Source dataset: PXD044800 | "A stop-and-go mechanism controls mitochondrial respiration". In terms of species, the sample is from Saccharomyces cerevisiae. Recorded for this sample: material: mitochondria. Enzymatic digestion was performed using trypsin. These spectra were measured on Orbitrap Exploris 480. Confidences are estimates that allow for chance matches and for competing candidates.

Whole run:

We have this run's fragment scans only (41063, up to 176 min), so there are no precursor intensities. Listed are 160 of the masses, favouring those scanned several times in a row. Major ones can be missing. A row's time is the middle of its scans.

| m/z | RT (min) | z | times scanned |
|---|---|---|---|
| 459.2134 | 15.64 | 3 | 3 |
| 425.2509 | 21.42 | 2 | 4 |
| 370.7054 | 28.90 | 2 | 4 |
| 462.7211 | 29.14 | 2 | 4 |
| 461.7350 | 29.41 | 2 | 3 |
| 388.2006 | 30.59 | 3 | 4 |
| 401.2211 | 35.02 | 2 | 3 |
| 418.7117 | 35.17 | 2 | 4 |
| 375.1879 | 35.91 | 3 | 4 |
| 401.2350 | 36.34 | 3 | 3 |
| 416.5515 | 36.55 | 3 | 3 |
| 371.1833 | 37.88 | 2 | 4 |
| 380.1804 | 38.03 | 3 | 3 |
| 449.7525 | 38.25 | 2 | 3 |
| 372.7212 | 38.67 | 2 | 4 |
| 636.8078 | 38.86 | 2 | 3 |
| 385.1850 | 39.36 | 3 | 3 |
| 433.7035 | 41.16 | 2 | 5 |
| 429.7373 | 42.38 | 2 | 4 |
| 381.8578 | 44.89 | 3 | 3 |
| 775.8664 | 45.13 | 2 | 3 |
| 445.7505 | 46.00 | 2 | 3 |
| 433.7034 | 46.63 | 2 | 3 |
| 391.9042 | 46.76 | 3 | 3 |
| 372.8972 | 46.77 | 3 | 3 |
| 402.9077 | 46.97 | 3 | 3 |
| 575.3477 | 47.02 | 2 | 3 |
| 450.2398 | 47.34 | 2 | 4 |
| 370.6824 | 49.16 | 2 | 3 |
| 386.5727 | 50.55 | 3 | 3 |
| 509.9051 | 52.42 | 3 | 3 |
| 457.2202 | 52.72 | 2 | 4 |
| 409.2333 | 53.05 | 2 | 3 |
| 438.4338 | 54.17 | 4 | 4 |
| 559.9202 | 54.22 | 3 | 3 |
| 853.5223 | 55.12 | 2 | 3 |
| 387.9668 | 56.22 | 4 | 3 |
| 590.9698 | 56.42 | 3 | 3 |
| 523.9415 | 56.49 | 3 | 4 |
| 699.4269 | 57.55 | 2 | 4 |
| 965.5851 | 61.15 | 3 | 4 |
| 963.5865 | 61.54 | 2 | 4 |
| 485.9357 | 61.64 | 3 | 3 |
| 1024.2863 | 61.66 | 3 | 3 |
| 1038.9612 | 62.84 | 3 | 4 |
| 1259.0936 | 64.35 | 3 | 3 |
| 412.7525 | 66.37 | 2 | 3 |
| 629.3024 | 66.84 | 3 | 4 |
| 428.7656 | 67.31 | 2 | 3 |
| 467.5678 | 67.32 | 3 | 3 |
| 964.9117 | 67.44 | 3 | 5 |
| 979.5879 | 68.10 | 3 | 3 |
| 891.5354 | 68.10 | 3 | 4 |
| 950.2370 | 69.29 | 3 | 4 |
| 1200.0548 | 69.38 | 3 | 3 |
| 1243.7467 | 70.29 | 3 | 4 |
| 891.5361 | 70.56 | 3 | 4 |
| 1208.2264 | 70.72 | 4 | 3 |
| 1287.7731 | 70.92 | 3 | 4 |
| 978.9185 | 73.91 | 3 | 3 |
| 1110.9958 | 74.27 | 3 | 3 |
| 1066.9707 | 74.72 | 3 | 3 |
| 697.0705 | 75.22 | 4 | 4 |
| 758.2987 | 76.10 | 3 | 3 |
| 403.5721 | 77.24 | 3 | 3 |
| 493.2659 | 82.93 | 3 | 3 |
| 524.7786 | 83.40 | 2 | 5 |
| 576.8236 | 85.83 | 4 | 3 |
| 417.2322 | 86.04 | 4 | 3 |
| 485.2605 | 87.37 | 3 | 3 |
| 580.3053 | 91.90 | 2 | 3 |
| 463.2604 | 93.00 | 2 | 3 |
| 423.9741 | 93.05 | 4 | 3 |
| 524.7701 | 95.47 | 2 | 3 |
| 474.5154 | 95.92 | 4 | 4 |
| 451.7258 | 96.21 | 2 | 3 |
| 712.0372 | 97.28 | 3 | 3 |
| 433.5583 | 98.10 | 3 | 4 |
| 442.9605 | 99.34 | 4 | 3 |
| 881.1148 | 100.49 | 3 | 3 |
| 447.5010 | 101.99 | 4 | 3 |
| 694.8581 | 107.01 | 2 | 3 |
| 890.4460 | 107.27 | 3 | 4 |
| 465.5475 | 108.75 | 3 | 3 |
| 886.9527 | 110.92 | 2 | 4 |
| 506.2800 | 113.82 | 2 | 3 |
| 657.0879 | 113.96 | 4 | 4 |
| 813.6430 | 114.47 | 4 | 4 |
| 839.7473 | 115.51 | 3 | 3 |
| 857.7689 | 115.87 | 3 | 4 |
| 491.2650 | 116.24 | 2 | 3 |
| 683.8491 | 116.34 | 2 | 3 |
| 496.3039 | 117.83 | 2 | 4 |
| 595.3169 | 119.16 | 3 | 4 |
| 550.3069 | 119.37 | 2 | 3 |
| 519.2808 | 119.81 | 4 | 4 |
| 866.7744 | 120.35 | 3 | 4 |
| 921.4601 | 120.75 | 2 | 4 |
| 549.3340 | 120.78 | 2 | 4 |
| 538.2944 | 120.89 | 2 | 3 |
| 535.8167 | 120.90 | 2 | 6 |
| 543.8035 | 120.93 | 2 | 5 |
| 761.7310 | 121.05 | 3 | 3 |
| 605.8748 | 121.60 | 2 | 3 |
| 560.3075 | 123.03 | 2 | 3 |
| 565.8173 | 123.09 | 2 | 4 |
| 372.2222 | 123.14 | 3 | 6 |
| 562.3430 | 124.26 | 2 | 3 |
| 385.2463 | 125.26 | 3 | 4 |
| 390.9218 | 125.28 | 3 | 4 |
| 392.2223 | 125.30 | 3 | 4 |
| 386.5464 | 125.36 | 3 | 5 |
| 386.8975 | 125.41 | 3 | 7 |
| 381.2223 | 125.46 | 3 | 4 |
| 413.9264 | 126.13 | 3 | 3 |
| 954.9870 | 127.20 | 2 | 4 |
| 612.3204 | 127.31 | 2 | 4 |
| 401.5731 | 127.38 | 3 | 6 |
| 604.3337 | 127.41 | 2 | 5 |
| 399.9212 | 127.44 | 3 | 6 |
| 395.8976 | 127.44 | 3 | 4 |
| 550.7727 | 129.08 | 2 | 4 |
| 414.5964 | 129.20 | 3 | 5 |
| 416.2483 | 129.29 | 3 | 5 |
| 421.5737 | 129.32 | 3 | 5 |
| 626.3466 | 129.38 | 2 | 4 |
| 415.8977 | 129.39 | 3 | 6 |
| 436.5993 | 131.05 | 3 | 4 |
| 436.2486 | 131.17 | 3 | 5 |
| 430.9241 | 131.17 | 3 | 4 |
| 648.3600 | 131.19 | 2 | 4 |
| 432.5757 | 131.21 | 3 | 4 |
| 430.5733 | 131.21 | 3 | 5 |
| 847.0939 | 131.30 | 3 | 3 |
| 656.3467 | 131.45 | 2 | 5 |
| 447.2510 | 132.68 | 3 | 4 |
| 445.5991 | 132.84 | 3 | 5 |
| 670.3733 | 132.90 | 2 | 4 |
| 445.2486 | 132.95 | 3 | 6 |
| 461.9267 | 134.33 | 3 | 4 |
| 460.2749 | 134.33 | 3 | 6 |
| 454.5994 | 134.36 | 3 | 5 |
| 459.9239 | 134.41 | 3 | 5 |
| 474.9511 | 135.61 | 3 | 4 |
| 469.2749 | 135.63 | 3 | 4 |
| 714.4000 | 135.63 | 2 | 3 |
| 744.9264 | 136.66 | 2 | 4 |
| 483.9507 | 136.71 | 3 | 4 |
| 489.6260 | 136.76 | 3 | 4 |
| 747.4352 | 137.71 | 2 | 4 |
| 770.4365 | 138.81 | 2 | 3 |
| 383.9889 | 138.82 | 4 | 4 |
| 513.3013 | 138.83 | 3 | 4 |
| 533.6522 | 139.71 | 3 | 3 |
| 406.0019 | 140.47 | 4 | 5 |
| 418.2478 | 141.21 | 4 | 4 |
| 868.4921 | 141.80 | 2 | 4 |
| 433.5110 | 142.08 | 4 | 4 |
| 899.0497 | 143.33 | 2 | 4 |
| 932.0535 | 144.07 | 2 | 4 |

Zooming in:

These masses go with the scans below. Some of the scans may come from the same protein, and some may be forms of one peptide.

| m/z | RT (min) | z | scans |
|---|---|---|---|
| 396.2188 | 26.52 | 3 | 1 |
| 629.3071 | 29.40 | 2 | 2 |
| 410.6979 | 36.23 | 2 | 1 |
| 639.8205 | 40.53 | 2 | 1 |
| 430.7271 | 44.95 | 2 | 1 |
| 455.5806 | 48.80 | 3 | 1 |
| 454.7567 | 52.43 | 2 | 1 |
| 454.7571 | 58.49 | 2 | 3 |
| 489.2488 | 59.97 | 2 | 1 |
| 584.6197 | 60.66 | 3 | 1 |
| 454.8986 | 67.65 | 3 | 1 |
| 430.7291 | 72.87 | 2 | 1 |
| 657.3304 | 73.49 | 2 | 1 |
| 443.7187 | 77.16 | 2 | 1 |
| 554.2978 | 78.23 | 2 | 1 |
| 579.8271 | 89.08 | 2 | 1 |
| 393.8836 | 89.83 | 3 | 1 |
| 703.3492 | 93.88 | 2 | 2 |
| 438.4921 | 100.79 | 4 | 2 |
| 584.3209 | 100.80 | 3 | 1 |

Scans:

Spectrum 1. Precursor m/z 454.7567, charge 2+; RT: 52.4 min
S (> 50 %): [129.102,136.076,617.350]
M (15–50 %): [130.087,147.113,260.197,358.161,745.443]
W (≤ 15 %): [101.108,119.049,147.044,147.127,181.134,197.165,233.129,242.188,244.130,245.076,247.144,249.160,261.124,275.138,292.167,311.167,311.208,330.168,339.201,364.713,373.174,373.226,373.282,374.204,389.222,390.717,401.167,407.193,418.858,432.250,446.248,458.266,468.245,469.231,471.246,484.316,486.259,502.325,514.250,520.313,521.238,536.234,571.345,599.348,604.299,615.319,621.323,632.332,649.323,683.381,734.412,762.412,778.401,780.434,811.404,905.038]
Interpretation: KYEEVIK
Chance of being right: 85%
Not ruled out: other (15%)
Source protein: Putative uncharacterized protein BUD26 (BUD26, Q03783)
Assigned peaks: 101.108 = a1, 129.102 = y1-H2O, 130.087 = y1-NH3, 136.076 = imm Y, 147.113 = y1, 242.188 = y2-H2O, 260.197 = y2, 275.138 = b2-NH3, 292.167 = b2, 358.161 = internal-EEV, 390.717 = y6++, 446.248 = parent-NH3++, 471.246 = internal-EEVI, 599.348 = y5-H2O, 617.350 = y5, 621.323 = a5, 649.323 = b5, 734.412 = a6, 762.412 = b6

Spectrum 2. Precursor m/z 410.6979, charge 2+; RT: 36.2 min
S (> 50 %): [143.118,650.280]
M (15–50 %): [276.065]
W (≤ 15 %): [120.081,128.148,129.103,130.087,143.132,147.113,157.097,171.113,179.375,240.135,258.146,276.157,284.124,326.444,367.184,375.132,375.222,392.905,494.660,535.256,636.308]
Interpretation: GIDC(+57.02)VEK
Chance of being right: 99%
Not ruled out: none
Source protein: Mitochondrial intermembrane space import and assembly protein 40 (MIA40, P36046)
Assigned peaks: 129.103 = y1-H2O, 130.087 = y1-NH3, 143.118 = a2, 147.113 = y1, 171.113 = b2, 258.146 = a3, 276.065 = internal-DC(+57.02), 276.157 = y2, 375.132 = internal-DC(+57.02)V, 375.222 = y3, 535.256 = y4, 650.280 = y5

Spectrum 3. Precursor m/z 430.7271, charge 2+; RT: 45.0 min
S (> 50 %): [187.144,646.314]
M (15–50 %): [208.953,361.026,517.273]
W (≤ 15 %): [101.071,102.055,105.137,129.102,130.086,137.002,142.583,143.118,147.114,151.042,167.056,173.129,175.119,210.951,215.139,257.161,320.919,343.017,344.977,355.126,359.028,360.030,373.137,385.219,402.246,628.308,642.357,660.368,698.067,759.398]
Interpretation: TLEDQVR
Chance of being right: 99%
Not ruled out: none
Source protein: Mitochondrial COX1 translation regulator PET309 (PET309, P32522)
Assigned peaks: 101.071 = imm Q, 102.055 = imm E, 175.119 = y1, 187.144 = a2, 215.139 = b2, 257.161 = y2-NH3, 355.126 = internal-EDQ-H2O, 373.137 = internal-EDQ, 385.219 = y3-NH3, 402.246 = y3, 517.273 = y4, 628.308 = y5-H2O, 646.314 = y5, 759.398 = y6

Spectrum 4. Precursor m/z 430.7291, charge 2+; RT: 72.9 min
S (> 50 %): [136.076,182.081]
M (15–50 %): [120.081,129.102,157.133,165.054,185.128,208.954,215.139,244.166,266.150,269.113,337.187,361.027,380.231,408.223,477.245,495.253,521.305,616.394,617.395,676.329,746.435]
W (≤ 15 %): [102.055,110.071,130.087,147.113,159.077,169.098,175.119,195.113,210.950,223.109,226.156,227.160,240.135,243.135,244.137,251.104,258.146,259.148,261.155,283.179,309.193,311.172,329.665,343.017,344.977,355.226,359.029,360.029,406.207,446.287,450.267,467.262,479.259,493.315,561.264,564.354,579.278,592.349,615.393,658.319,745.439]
Interpretation: LAPPAAASY
Chance of being right: 99%
Not ruled out: none
Source protein: Protein MMF1, mitochondrial (MMF1, P40185)
Assigned peaks: 136.076 = imm Y, 157.133 = a2, 182.081 = y1, 185.128 = b2, 240.135 = internal-PAA, 251.104 = y2-H2O, 266.150 = internal-APP, 269.113 = y2, 311.172 = internal-PAAA, 337.187 = internal-APPA, 408.223 = internal-PPAAA, 450.267 = b5, 493.315 = a6, 495.253 = internal-PPAAAS, 521.305 = b6, 561.264 = y6-H2O, 564.354 = a7, 579.278 = y6, 592.349 = b7, 658.319 = y7-H2O, 676.329 = y7

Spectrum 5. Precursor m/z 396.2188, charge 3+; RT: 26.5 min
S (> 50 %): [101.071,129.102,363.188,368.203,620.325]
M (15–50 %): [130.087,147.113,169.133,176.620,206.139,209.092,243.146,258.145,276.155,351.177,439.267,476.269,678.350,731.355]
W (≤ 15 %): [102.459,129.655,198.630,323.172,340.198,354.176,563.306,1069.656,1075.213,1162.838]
Interpretation: NKPVQGSISEK
Chance of being right: 99%
Not ruled out: none
Source protein: Protein MMF1, mitochondrial (MMF1, P40185)
Assigned peaks: 101.071 = imm Q, 129.102 = y1-H2O, 130.087 = y1-NH3, 147.113 = y1, 243.146 = b2, 258.145 = y2-H2O, 276.155 = y2, 323.172 = b3-NH3, 340.198 = b3, 363.188 = y3, 439.267 = b4, 476.269 = y4, 563.306 = y5, 620.325 = y6, 731.355 = y7-NH3

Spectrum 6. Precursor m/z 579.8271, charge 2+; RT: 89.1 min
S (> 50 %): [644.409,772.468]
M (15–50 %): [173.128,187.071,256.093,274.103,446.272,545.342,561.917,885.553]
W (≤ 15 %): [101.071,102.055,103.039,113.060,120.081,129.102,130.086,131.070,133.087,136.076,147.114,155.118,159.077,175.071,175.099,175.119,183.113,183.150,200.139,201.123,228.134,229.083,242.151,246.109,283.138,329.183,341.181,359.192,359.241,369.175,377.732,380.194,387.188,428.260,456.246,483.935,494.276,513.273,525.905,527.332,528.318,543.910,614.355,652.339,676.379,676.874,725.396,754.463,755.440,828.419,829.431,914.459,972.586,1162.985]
Interpretation: DTGLLNKIER
Chance of being right: 55%
Not ruled out: other (45%)
Source protein: Protein AHC1 (AHC1, Q12433), if the peptide is right
Assigned peaks: 102.055 = imm E, 159.077 = internal-TG, 175.119 = y1, 200.139 = internal-LN-CO, 228.134 = internal-LN, 246.109 = a3, 256.093 = b3-H2O, 274.103 = b3, 359.192 = a4, 369.175 = b4-H2O, 377.732 = y6-H2O++, 387.188 = b4, 527.332 = y4-H2O, 528.318 = y4-NH3, 545.342 = y4, 754.463 = y6-H2O, 755.440 = y6-NH3, 772.468 = y6, 885.553 = y7

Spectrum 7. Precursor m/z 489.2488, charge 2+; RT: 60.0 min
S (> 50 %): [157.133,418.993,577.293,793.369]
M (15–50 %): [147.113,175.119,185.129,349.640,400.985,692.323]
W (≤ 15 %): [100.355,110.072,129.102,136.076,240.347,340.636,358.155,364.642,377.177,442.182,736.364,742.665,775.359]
Interpretation: ALTDSISDR
Chance of being right: 99%
Not ruled out: none
Source protein: Tryptophan--tRNA ligase, mitochondrial (MSW1, P04803)
Assigned peaks: 157.133 = a2, 175.119 = y1, 185.129 = b2, 377.177 = y3, 577.293 = y5, 692.323 = y6, 775.359 = y7-H2O, 793.369 = y7

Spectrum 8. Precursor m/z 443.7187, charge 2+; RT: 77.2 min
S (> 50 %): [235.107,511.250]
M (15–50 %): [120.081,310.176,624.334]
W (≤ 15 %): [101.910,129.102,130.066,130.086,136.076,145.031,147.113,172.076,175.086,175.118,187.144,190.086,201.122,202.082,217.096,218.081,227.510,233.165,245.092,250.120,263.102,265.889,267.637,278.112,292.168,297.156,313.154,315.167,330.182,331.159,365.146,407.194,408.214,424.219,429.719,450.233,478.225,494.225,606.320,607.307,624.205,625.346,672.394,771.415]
Interpretation: DFISNYK
Chance of being right: 99%
Not ruled out: none
Source protein: Mitochondrial COX1 translation regulator PET309 (PET309, P32522)
Assigned peaks: 120.081 = imm F, 129.102 = y1-H2O, 130.086 = y1-NH3, 136.076 = imm Y, 147.113 = y1, 201.122 = internal-IS, 202.082 = internal-SN, 235.107 = a2, 245.092 = b2-H2O, 250.120 = internal-NY-CO, 263.102 = b2, 278.112 = internal-NY, 297.156 = internal-ISN-H2O, 310.176 = y2, 315.167 = internal-ISN, 365.146 = internal-SNY, 407.194 = y3-NH3, 424.219 = y3, 494.225 = y4-NH3, 511.250 = y4, 606.320 = y5-H2O, 607.307 = y5-NH3, 624.334 = y5

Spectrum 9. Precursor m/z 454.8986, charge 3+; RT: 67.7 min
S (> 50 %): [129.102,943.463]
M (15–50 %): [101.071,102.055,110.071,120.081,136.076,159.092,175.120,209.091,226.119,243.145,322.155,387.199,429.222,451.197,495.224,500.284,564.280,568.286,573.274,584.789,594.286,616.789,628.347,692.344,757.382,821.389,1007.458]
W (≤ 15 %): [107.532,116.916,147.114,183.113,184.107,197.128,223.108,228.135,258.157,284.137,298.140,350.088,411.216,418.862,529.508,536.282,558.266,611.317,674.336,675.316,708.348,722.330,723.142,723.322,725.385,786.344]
Interpretation: INKWEQIEM(+15.99)R
Chance of being right: 99%
Not ruled out: none
Source protein: Mitochondrial COX1 translation regulator PET309 (PET309, P32522)
Assigned peaks: 101.071 = imm Q, 102.055 = imm E, 159.092 = imm W, 175.120 = y1, 228.135 = b2, 258.157 = y2-CH4SO, 322.155 = y2, 387.199 = y3-CH4SO, 451.197 = y3, 495.224 = y7-H2O++, 500.284 = y4-CH4SO, 536.282 = y8-CH4SO++, 558.266 = internal-NKWE, 564.280 = y4, 568.286 = y8++, 616.789 = y9-NH3++, 628.347 = y5-CH4SO, 674.336 = y5-H2O, 675.316 = y5-NH3, 692.344 = y5, 757.382 = y6-CH4SO, 821.389 = y6, 943.463 = y7-CH4SO, 1007.458 = y7

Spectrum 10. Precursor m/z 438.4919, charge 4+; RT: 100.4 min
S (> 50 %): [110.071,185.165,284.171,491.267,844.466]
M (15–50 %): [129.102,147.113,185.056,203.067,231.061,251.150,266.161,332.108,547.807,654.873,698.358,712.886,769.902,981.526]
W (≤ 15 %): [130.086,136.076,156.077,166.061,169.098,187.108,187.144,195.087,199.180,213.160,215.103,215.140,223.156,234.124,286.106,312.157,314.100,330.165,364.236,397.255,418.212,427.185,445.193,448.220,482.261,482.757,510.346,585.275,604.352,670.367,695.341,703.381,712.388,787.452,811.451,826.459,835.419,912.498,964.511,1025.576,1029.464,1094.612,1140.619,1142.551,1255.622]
Interpretation: IVDDTLIHGYNLIHK
Chance of being right: 99%
Not ruled out: none
Source protein: Mitochondrial COX1 translation regulator PET309 (PET309, P32522)
Assigned peaks: 110.071 = imm H, 129.102 = y1-H2O, 130.086 = y1-NH3, 136.076 = imm Y, 147.113 = y1, 185.165 = a2, 187.108 = internal-VD-CO, 187.144 = internal-TL-CO, 195.087 = internal-HG, 203.067 = internal-DD-CO, 213.160 = b2, 215.103 = internal-VD, 215.140 = internal-TL, 223.156 = internal-IH-CO, 231.061 = internal-DD, 251.150 = internal-IH, 266.161 = y2-H2O, 284.171 = y2, 312.157 = internal-DTL-H2O, 314.100 = internal-DDT-H2O, 330.165 = internal-DTL, 332.108 = internal-DDT, 364.236 = internal-LIH, 397.255 = y3, 445.193 = internal-DDTL, 448.220 = internal-GYNL, 482.757 = b9++, 491.267 = y8++, 510.346 = y4, 547.807 = y9++, 604.352 = y10++, 654.873 = y11++, 703.381 = y12-H2O++, 712.388 = y12++, 712.886 = y12++ 13C, 769.902 = y13++, 787.452 = y6, 844.466 = y7, 964.511 = b9, 981.526 = y8, 1094.612 = y9

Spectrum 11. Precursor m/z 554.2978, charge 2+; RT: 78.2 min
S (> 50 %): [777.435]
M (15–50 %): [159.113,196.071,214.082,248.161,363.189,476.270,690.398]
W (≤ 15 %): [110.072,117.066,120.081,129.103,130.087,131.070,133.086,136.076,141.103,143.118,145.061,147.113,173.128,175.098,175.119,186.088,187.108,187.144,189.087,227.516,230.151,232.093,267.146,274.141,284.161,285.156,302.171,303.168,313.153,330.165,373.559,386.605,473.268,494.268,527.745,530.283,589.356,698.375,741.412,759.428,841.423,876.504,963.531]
Interpretation: GSSVSTILDTK
Chance of being right: 99%
Not ruled out: none
Source protein: MICOS complex subunit MIC10 (MIC10, Q96VH5)
Assigned peaks: 117.066 = a2, 129.103 = y1-H2O, 130.087 = y1-NH3, 145.061 = b2, 147.113 = y1, 159.113 = internal-SV-CO, 187.108 = internal-SV, 189.087 = internal-ST, 214.082 = b3-H2O, 230.151 = y2-H2O, 232.093 = b3, 248.161 = y2, 274.141 = internal-SSV, 284.161 = internal-STI-H2O, 302.171 = internal-STI, 313.153 = b4-H2O, 330.165 = internal-LDT, 363.189 = y3, 473.268 = y9-H2O++, 476.270 = y4, 589.356 = y5, 690.398 = y6, 759.428 = y7-H2O, 777.435 = y7, 876.504 = y8, 963.531 = y9

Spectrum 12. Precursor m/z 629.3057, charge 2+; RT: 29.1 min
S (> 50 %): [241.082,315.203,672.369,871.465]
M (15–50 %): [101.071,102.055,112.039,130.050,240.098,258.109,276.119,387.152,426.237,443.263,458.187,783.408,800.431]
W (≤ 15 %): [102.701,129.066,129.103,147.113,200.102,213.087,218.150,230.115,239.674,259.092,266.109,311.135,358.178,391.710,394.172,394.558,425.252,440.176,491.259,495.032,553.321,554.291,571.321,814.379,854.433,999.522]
Interpretation: (+42.01)-SEQAQTQQPAK
Chance of being right: 99%
Not ruled out: none
Source protein: MICOS complex subunit MIC10 (MIC10, Q96VH5)
Assigned peaks: 101.071 = imm Q, 102.055 = a1, 129.103 = y1-H2O, 130.050 = b1, 147.113 = y1, 200.102 = internal-QA, 218.150 = y2, 230.115 = internal-QT, 240.098 = internal-EQ-H2O, 241.082 = b2-H2O, 258.109 = internal-EQ, 259.092 = b2, 315.203 = y3, 387.152 = b3, 391.710 = y7-H2O++, 425.252 = y4-H2O, 426.237 = y4-NH3, 440.176 = b4-H2O, 443.263 = y4, 458.187 = b4, 491.259 = y9-H2O++, 554.291 = y5-NH3, 571.321 = y5, 672.369 = y6, 783.408 = y7-NH3, 800.431 = y7, 854.433 = y8-NH3, 871.465 = y8, 999.522 = y9

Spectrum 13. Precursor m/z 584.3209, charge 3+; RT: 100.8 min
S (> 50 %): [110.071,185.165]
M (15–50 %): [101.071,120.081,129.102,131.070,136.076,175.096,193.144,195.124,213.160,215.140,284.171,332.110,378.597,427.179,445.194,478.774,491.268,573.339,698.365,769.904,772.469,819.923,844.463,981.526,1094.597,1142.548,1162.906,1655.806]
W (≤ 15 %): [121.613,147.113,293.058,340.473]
Same neutral mass as scan 10, in a different charge state and at about the same time. Shared peaks include scan 10's b2, y1, y2, y7, y8, y8++, y9 and y13++.
Interpretation: IVDDTLIHGYNLIHK
Chance of being right: 90%
Not ruled out: none
Source protein: Mitochondrial COX1 translation regulator PET309 (PET309, P32522)
Assigned peaks: 110.071 = imm H, 129.102 = y1-H2O, 136.076 = imm Y, 147.113 = y1, 185.165 = a2, 213.160 = b2, 215.140 = internal-TL, 284.171 = y2, 332.110 = internal-DDT, 445.194 = internal-DDTL, 491.268 = y8++, 769.904 = y13++, 844.463 = y7, 981.526 = y8, 1094.597 = y9

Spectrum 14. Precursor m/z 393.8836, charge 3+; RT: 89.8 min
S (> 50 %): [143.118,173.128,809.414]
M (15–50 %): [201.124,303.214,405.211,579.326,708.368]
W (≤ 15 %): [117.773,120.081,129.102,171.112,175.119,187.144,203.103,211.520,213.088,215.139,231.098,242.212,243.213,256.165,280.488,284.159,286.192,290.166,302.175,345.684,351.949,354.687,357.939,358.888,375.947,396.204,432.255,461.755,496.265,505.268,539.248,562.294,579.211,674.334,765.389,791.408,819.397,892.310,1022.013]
Interpretation: GISLTEFEKR
Chance of being right: 99%
Not ruled out: none
Source protein: Uncharacterized protein YDL157C, mitochondrial (YDL157C, Q12082)
Assigned peaks: 120.081 = imm F, 143.118 = a2, 171.112 = b2, 173.128 = internal-IS-CO, 175.119 = y1, 187.144 = internal-LT-CO, 201.124 = internal-IS, 203.103 = internal-TE-CO, 213.088 = internal-TE-H2O, 215.139 = internal-LT, 231.098 = internal-TE, 290.166 = y4++, 303.214 = y2, 345.684 = y5-H2O++, 354.687 = y5++, 396.204 = y6-H2O++, 405.211 = y6++, 432.255 = y3, 461.755 = y7++, 496.265 = y8-H2O++, 505.268 = y8++, 562.294 = y4-NH3, 579.326 = y4, 708.368 = y5, 791.408 = y6-H2O, 809.414 = y6

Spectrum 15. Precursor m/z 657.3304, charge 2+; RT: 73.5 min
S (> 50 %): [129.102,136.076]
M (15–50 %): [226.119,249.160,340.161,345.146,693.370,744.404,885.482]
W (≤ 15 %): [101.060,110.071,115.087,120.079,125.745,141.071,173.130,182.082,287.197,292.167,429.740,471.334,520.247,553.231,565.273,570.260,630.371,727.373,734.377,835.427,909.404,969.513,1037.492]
Interpretation: LYKPAGNPQYY
Chance of being right: 99%
Not ruled out: none
Source protein: Cytochrome B pre-mRNA-processing protein 6 (CBP6, P07253)
Assigned peaks: 136.076 = imm Y, 182.082 = y1, 226.119 = internal-PQ, 249.160 = a2, 292.167 = internal-YK, 340.161 = internal-NPQ, 345.146 = y2, 553.231 = y4-NH3, 565.273 = internal-PAGNPQ, 570.260 = y4, 630.371 = b6, 727.373 = b7-NH3, 744.404 = b7, 909.404 = y8, 969.513 = b9, 1037.492 = y9

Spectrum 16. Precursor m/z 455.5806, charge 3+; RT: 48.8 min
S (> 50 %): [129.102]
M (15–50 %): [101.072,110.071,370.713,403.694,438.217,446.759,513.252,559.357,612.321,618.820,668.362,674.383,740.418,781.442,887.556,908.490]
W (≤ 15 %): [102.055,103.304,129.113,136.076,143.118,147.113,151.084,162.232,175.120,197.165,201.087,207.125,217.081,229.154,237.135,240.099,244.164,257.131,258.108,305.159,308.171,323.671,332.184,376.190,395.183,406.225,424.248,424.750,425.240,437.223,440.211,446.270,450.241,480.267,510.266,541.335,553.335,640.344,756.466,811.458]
Interpretation: KAEQPHDLSAIR
Chance of being right: 99%
Not ruled out: none
Source protein: UPF0651 protein YPL107W, mitochondrial (YPL107W, Q02873)
Assigned peaks: 101.072 = imm Q, 102.055 = imm E, 110.071 = imm H, 129.113 = imm R, 175.120 = y1, 395.183 = b7-NH3++, 403.694 = b7++, 406.225 = y7++, 440.211 = b4-NH3, 446.270 = y4, 510.266 = y9-NH3++, 559.357 = y5, 618.820 = y11++, 674.383 = y6, 908.490 = y8

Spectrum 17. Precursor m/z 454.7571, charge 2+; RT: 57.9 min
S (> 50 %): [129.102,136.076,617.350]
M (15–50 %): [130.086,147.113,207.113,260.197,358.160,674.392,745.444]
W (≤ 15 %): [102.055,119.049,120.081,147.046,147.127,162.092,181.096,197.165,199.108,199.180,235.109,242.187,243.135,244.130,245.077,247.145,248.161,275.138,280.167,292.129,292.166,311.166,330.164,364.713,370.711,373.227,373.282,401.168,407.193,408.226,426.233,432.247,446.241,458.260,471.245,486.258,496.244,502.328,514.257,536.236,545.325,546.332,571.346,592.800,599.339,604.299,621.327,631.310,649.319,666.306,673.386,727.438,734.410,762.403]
Interpretation: YKEEVIK
Chance of being right: 50%
Not ruled out: KYEEVIK (15%); other (35%)
Assigned peaks for the leading candidate: 102.055 = imm E, 129.102 = y1-H2O, 130.086 = y1-NH3, 136.076 = imm Y, 147.113 = y1, 242.187 = y2-H2O, 260.197 = y2, 275.138 = b2-NH3, 292.166 = b2, 358.160 = internal-EEV, 364.713 = y6-NH3++, 373.227 = y6++, 446.241 = parent-NH3++, 471.245 = internal-EEVI, 486.258 = internal-KEEV, 599.339 = y5-H2O, 617.350 = y5, 621.327 = a5, 631.310 = b5-H2O, 649.319 = b5, 727.438 = y6-H2O, 734.410 = a6, 745.444 = y6, 762.403 = b6

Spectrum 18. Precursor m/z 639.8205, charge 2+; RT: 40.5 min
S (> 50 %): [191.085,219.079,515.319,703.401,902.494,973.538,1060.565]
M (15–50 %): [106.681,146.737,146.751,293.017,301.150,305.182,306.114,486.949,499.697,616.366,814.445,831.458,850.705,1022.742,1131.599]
Interpretation: M(+15.99)ASAAQSTPITGK
Chance of being right: 99%
Not ruled out: none
Source protein: ATP synthase subunit beta, mitochondrial (ATP2, P00830)
Assigned peaks: 191.085 = a2, 219.079 = b2, 301.150 = internal-ASAA, 305.182 = y3, 306.114 = b3, 515.319 = y5, 616.366 = y6, 703.401 = y7, 831.458 = y8, 902.494 = y9, 973.538 = y10, 1060.565 = y11, 1131.599 = y12

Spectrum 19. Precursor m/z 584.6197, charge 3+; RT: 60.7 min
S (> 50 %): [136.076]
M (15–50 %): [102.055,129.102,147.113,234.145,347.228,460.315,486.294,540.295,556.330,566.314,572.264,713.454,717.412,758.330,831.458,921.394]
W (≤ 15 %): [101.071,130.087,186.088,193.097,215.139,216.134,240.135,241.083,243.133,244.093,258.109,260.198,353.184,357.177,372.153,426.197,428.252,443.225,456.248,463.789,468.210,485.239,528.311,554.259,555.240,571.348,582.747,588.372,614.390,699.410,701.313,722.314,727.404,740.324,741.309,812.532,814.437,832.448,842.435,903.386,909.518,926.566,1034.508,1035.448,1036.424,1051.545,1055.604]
Interpretation: KEGQEEGYNEQLISK
Chance of being right: 99%
Not ruled out: none
Source protein: Mitochondrial metal transporter 2 (MMT2, Q08970)
Assigned peaks: 101.071 = imm Q, 102.055 = imm E, 129.102 = y1-H2O, 130.087 = y1-NH3, 136.076 = imm Y, 147.113 = y1, 186.088 = internal-GQ, 216.134 = y2-H2O, 234.145 = y2, 240.135 = b2-H2O, 244.093 = internal-NE, 258.109 = internal-QE, 347.228 = y3, 372.153 = internal-NEQ, 426.197 = b4-NH3, 443.225 = b4, 460.315 = y4, 485.239 = internal-NEQL, 554.259 = b5-H2O, 555.240 = b5-NH3, 571.348 = y5-NH3, 572.264 = b5, 582.747 = b10++, 588.372 = y5, 699.410 = y6-H2O, 701.313 = b6, 717.412 = y6, 740.324 = b7-H2O, 741.309 = b7-NH3, 758.330 = b7, 814.437 = y7-NH3, 831.458 = y7, 903.386 = b8-H2O, 921.394 = b8, 1034.508 = y9-NH3, 1035.448 = b9, 1051.545 = y9

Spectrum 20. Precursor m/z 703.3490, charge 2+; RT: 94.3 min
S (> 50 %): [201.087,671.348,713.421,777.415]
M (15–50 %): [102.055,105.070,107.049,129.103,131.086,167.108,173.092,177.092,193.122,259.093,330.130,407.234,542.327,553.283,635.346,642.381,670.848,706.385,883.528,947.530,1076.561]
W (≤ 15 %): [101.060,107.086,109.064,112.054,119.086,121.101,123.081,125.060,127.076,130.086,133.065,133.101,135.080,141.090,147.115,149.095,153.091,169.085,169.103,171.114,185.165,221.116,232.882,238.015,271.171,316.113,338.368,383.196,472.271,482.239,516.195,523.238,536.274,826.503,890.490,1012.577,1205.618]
Interpretation: AEEEGIAAVEM(+15.99)LK
Chance of being right: 99%
Not ruled out: none
Source protein: Dihydrolipoyl dehydrogenase, mitochondrial (LPD1, P09624)
Assigned peaks: 102.055 = imm E, 129.103 = y1-H2O, 130.086 = y1-NH3, 147.115 = y1, 173.092 = a2, 201.087 = b2, 316.113 = internal-EEG, 330.130 = b3, 407.234 = y3, 516.195 = b5, 536.274 = y4, 635.346 = y5, 642.381 = y6-CH4SO, 671.348 = parent-CH4SO++, 706.385 = y6, 713.421 = y7-CH4SO, 777.415 = y7, 826.503 = y8-CH4SO, 883.528 = y9-CH4SO, 890.490 = y8, 947.530 = y9, 1076.561 = y10, 1205.618 = y11

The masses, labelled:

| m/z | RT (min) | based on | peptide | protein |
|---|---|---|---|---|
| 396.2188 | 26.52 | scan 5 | NKPVQGSISEK | MMF1 |
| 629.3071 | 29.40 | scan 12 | (+42.01)-SEQAQTQQPAK | MIC10 |
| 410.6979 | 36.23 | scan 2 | GIDC(+57.02)VEK | MIA40 |
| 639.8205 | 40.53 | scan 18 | M(+15.99)ASAAQSTPITGK | ATP2 |
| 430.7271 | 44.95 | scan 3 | TLEDQVR | PET309 |
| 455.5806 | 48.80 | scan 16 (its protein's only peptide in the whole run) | KAEQPHDLSAIR | YPL107W (rests on one peptide) |
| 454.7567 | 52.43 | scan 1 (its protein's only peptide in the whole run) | KYEEVIK | BUD26 (rests on one peptide) |
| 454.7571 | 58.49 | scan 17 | YKEEVIK (only a guess) | - |
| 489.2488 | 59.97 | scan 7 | ALTDSISDR | MSW1 |
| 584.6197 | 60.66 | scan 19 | KEGQEEGYNEQLISK | MMT2 |
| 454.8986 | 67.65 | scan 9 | INKWEQIEM(+15.99)R | PET309 |
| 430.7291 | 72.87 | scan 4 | LAPPAAASY | MMF1 |
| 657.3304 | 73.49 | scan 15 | LYKPAGNPQYY | CBP6 |
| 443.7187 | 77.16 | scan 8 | DFISNYK | PET309 |
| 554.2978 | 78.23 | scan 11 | GSSVSTILDTK | MIC10 |
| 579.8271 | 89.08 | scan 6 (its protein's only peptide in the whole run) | DTGLLNKIER (uncertain) | AHC1, if the peptide is right (rests on one peptide) |
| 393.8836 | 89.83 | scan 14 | GISLTEFEKR | YDL157C |
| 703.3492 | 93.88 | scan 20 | AEEEGIAAVEM(+15.99)LK | LPD1 |
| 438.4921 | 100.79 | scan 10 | IVDDTLIHGYNLIHK | PET309 |
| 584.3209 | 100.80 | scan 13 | IVDDTLIHGYNLIHK | PET309 |

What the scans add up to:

- Scans 3, 8, 9, 10 and 13: 4 peptides of Mitochondrial COX1 translation regulator PET309 (PET309, P32522). These scans cover residues 833-847, 909-922 and 936-945 of its 965 residues.
- Scans 4 and 5: 2 peptides of Protein MMF1, mitochondrial (MMF1, P40185). These scans cover residues 28-36 and 58-68 of its 145 residues.
- Scans 11 and 12: 2 peptides of MICOS complex subunit MIC10 (MIC10, Q96VH5). These scans cover residues 2-12 and 23-33 of its 97 residues.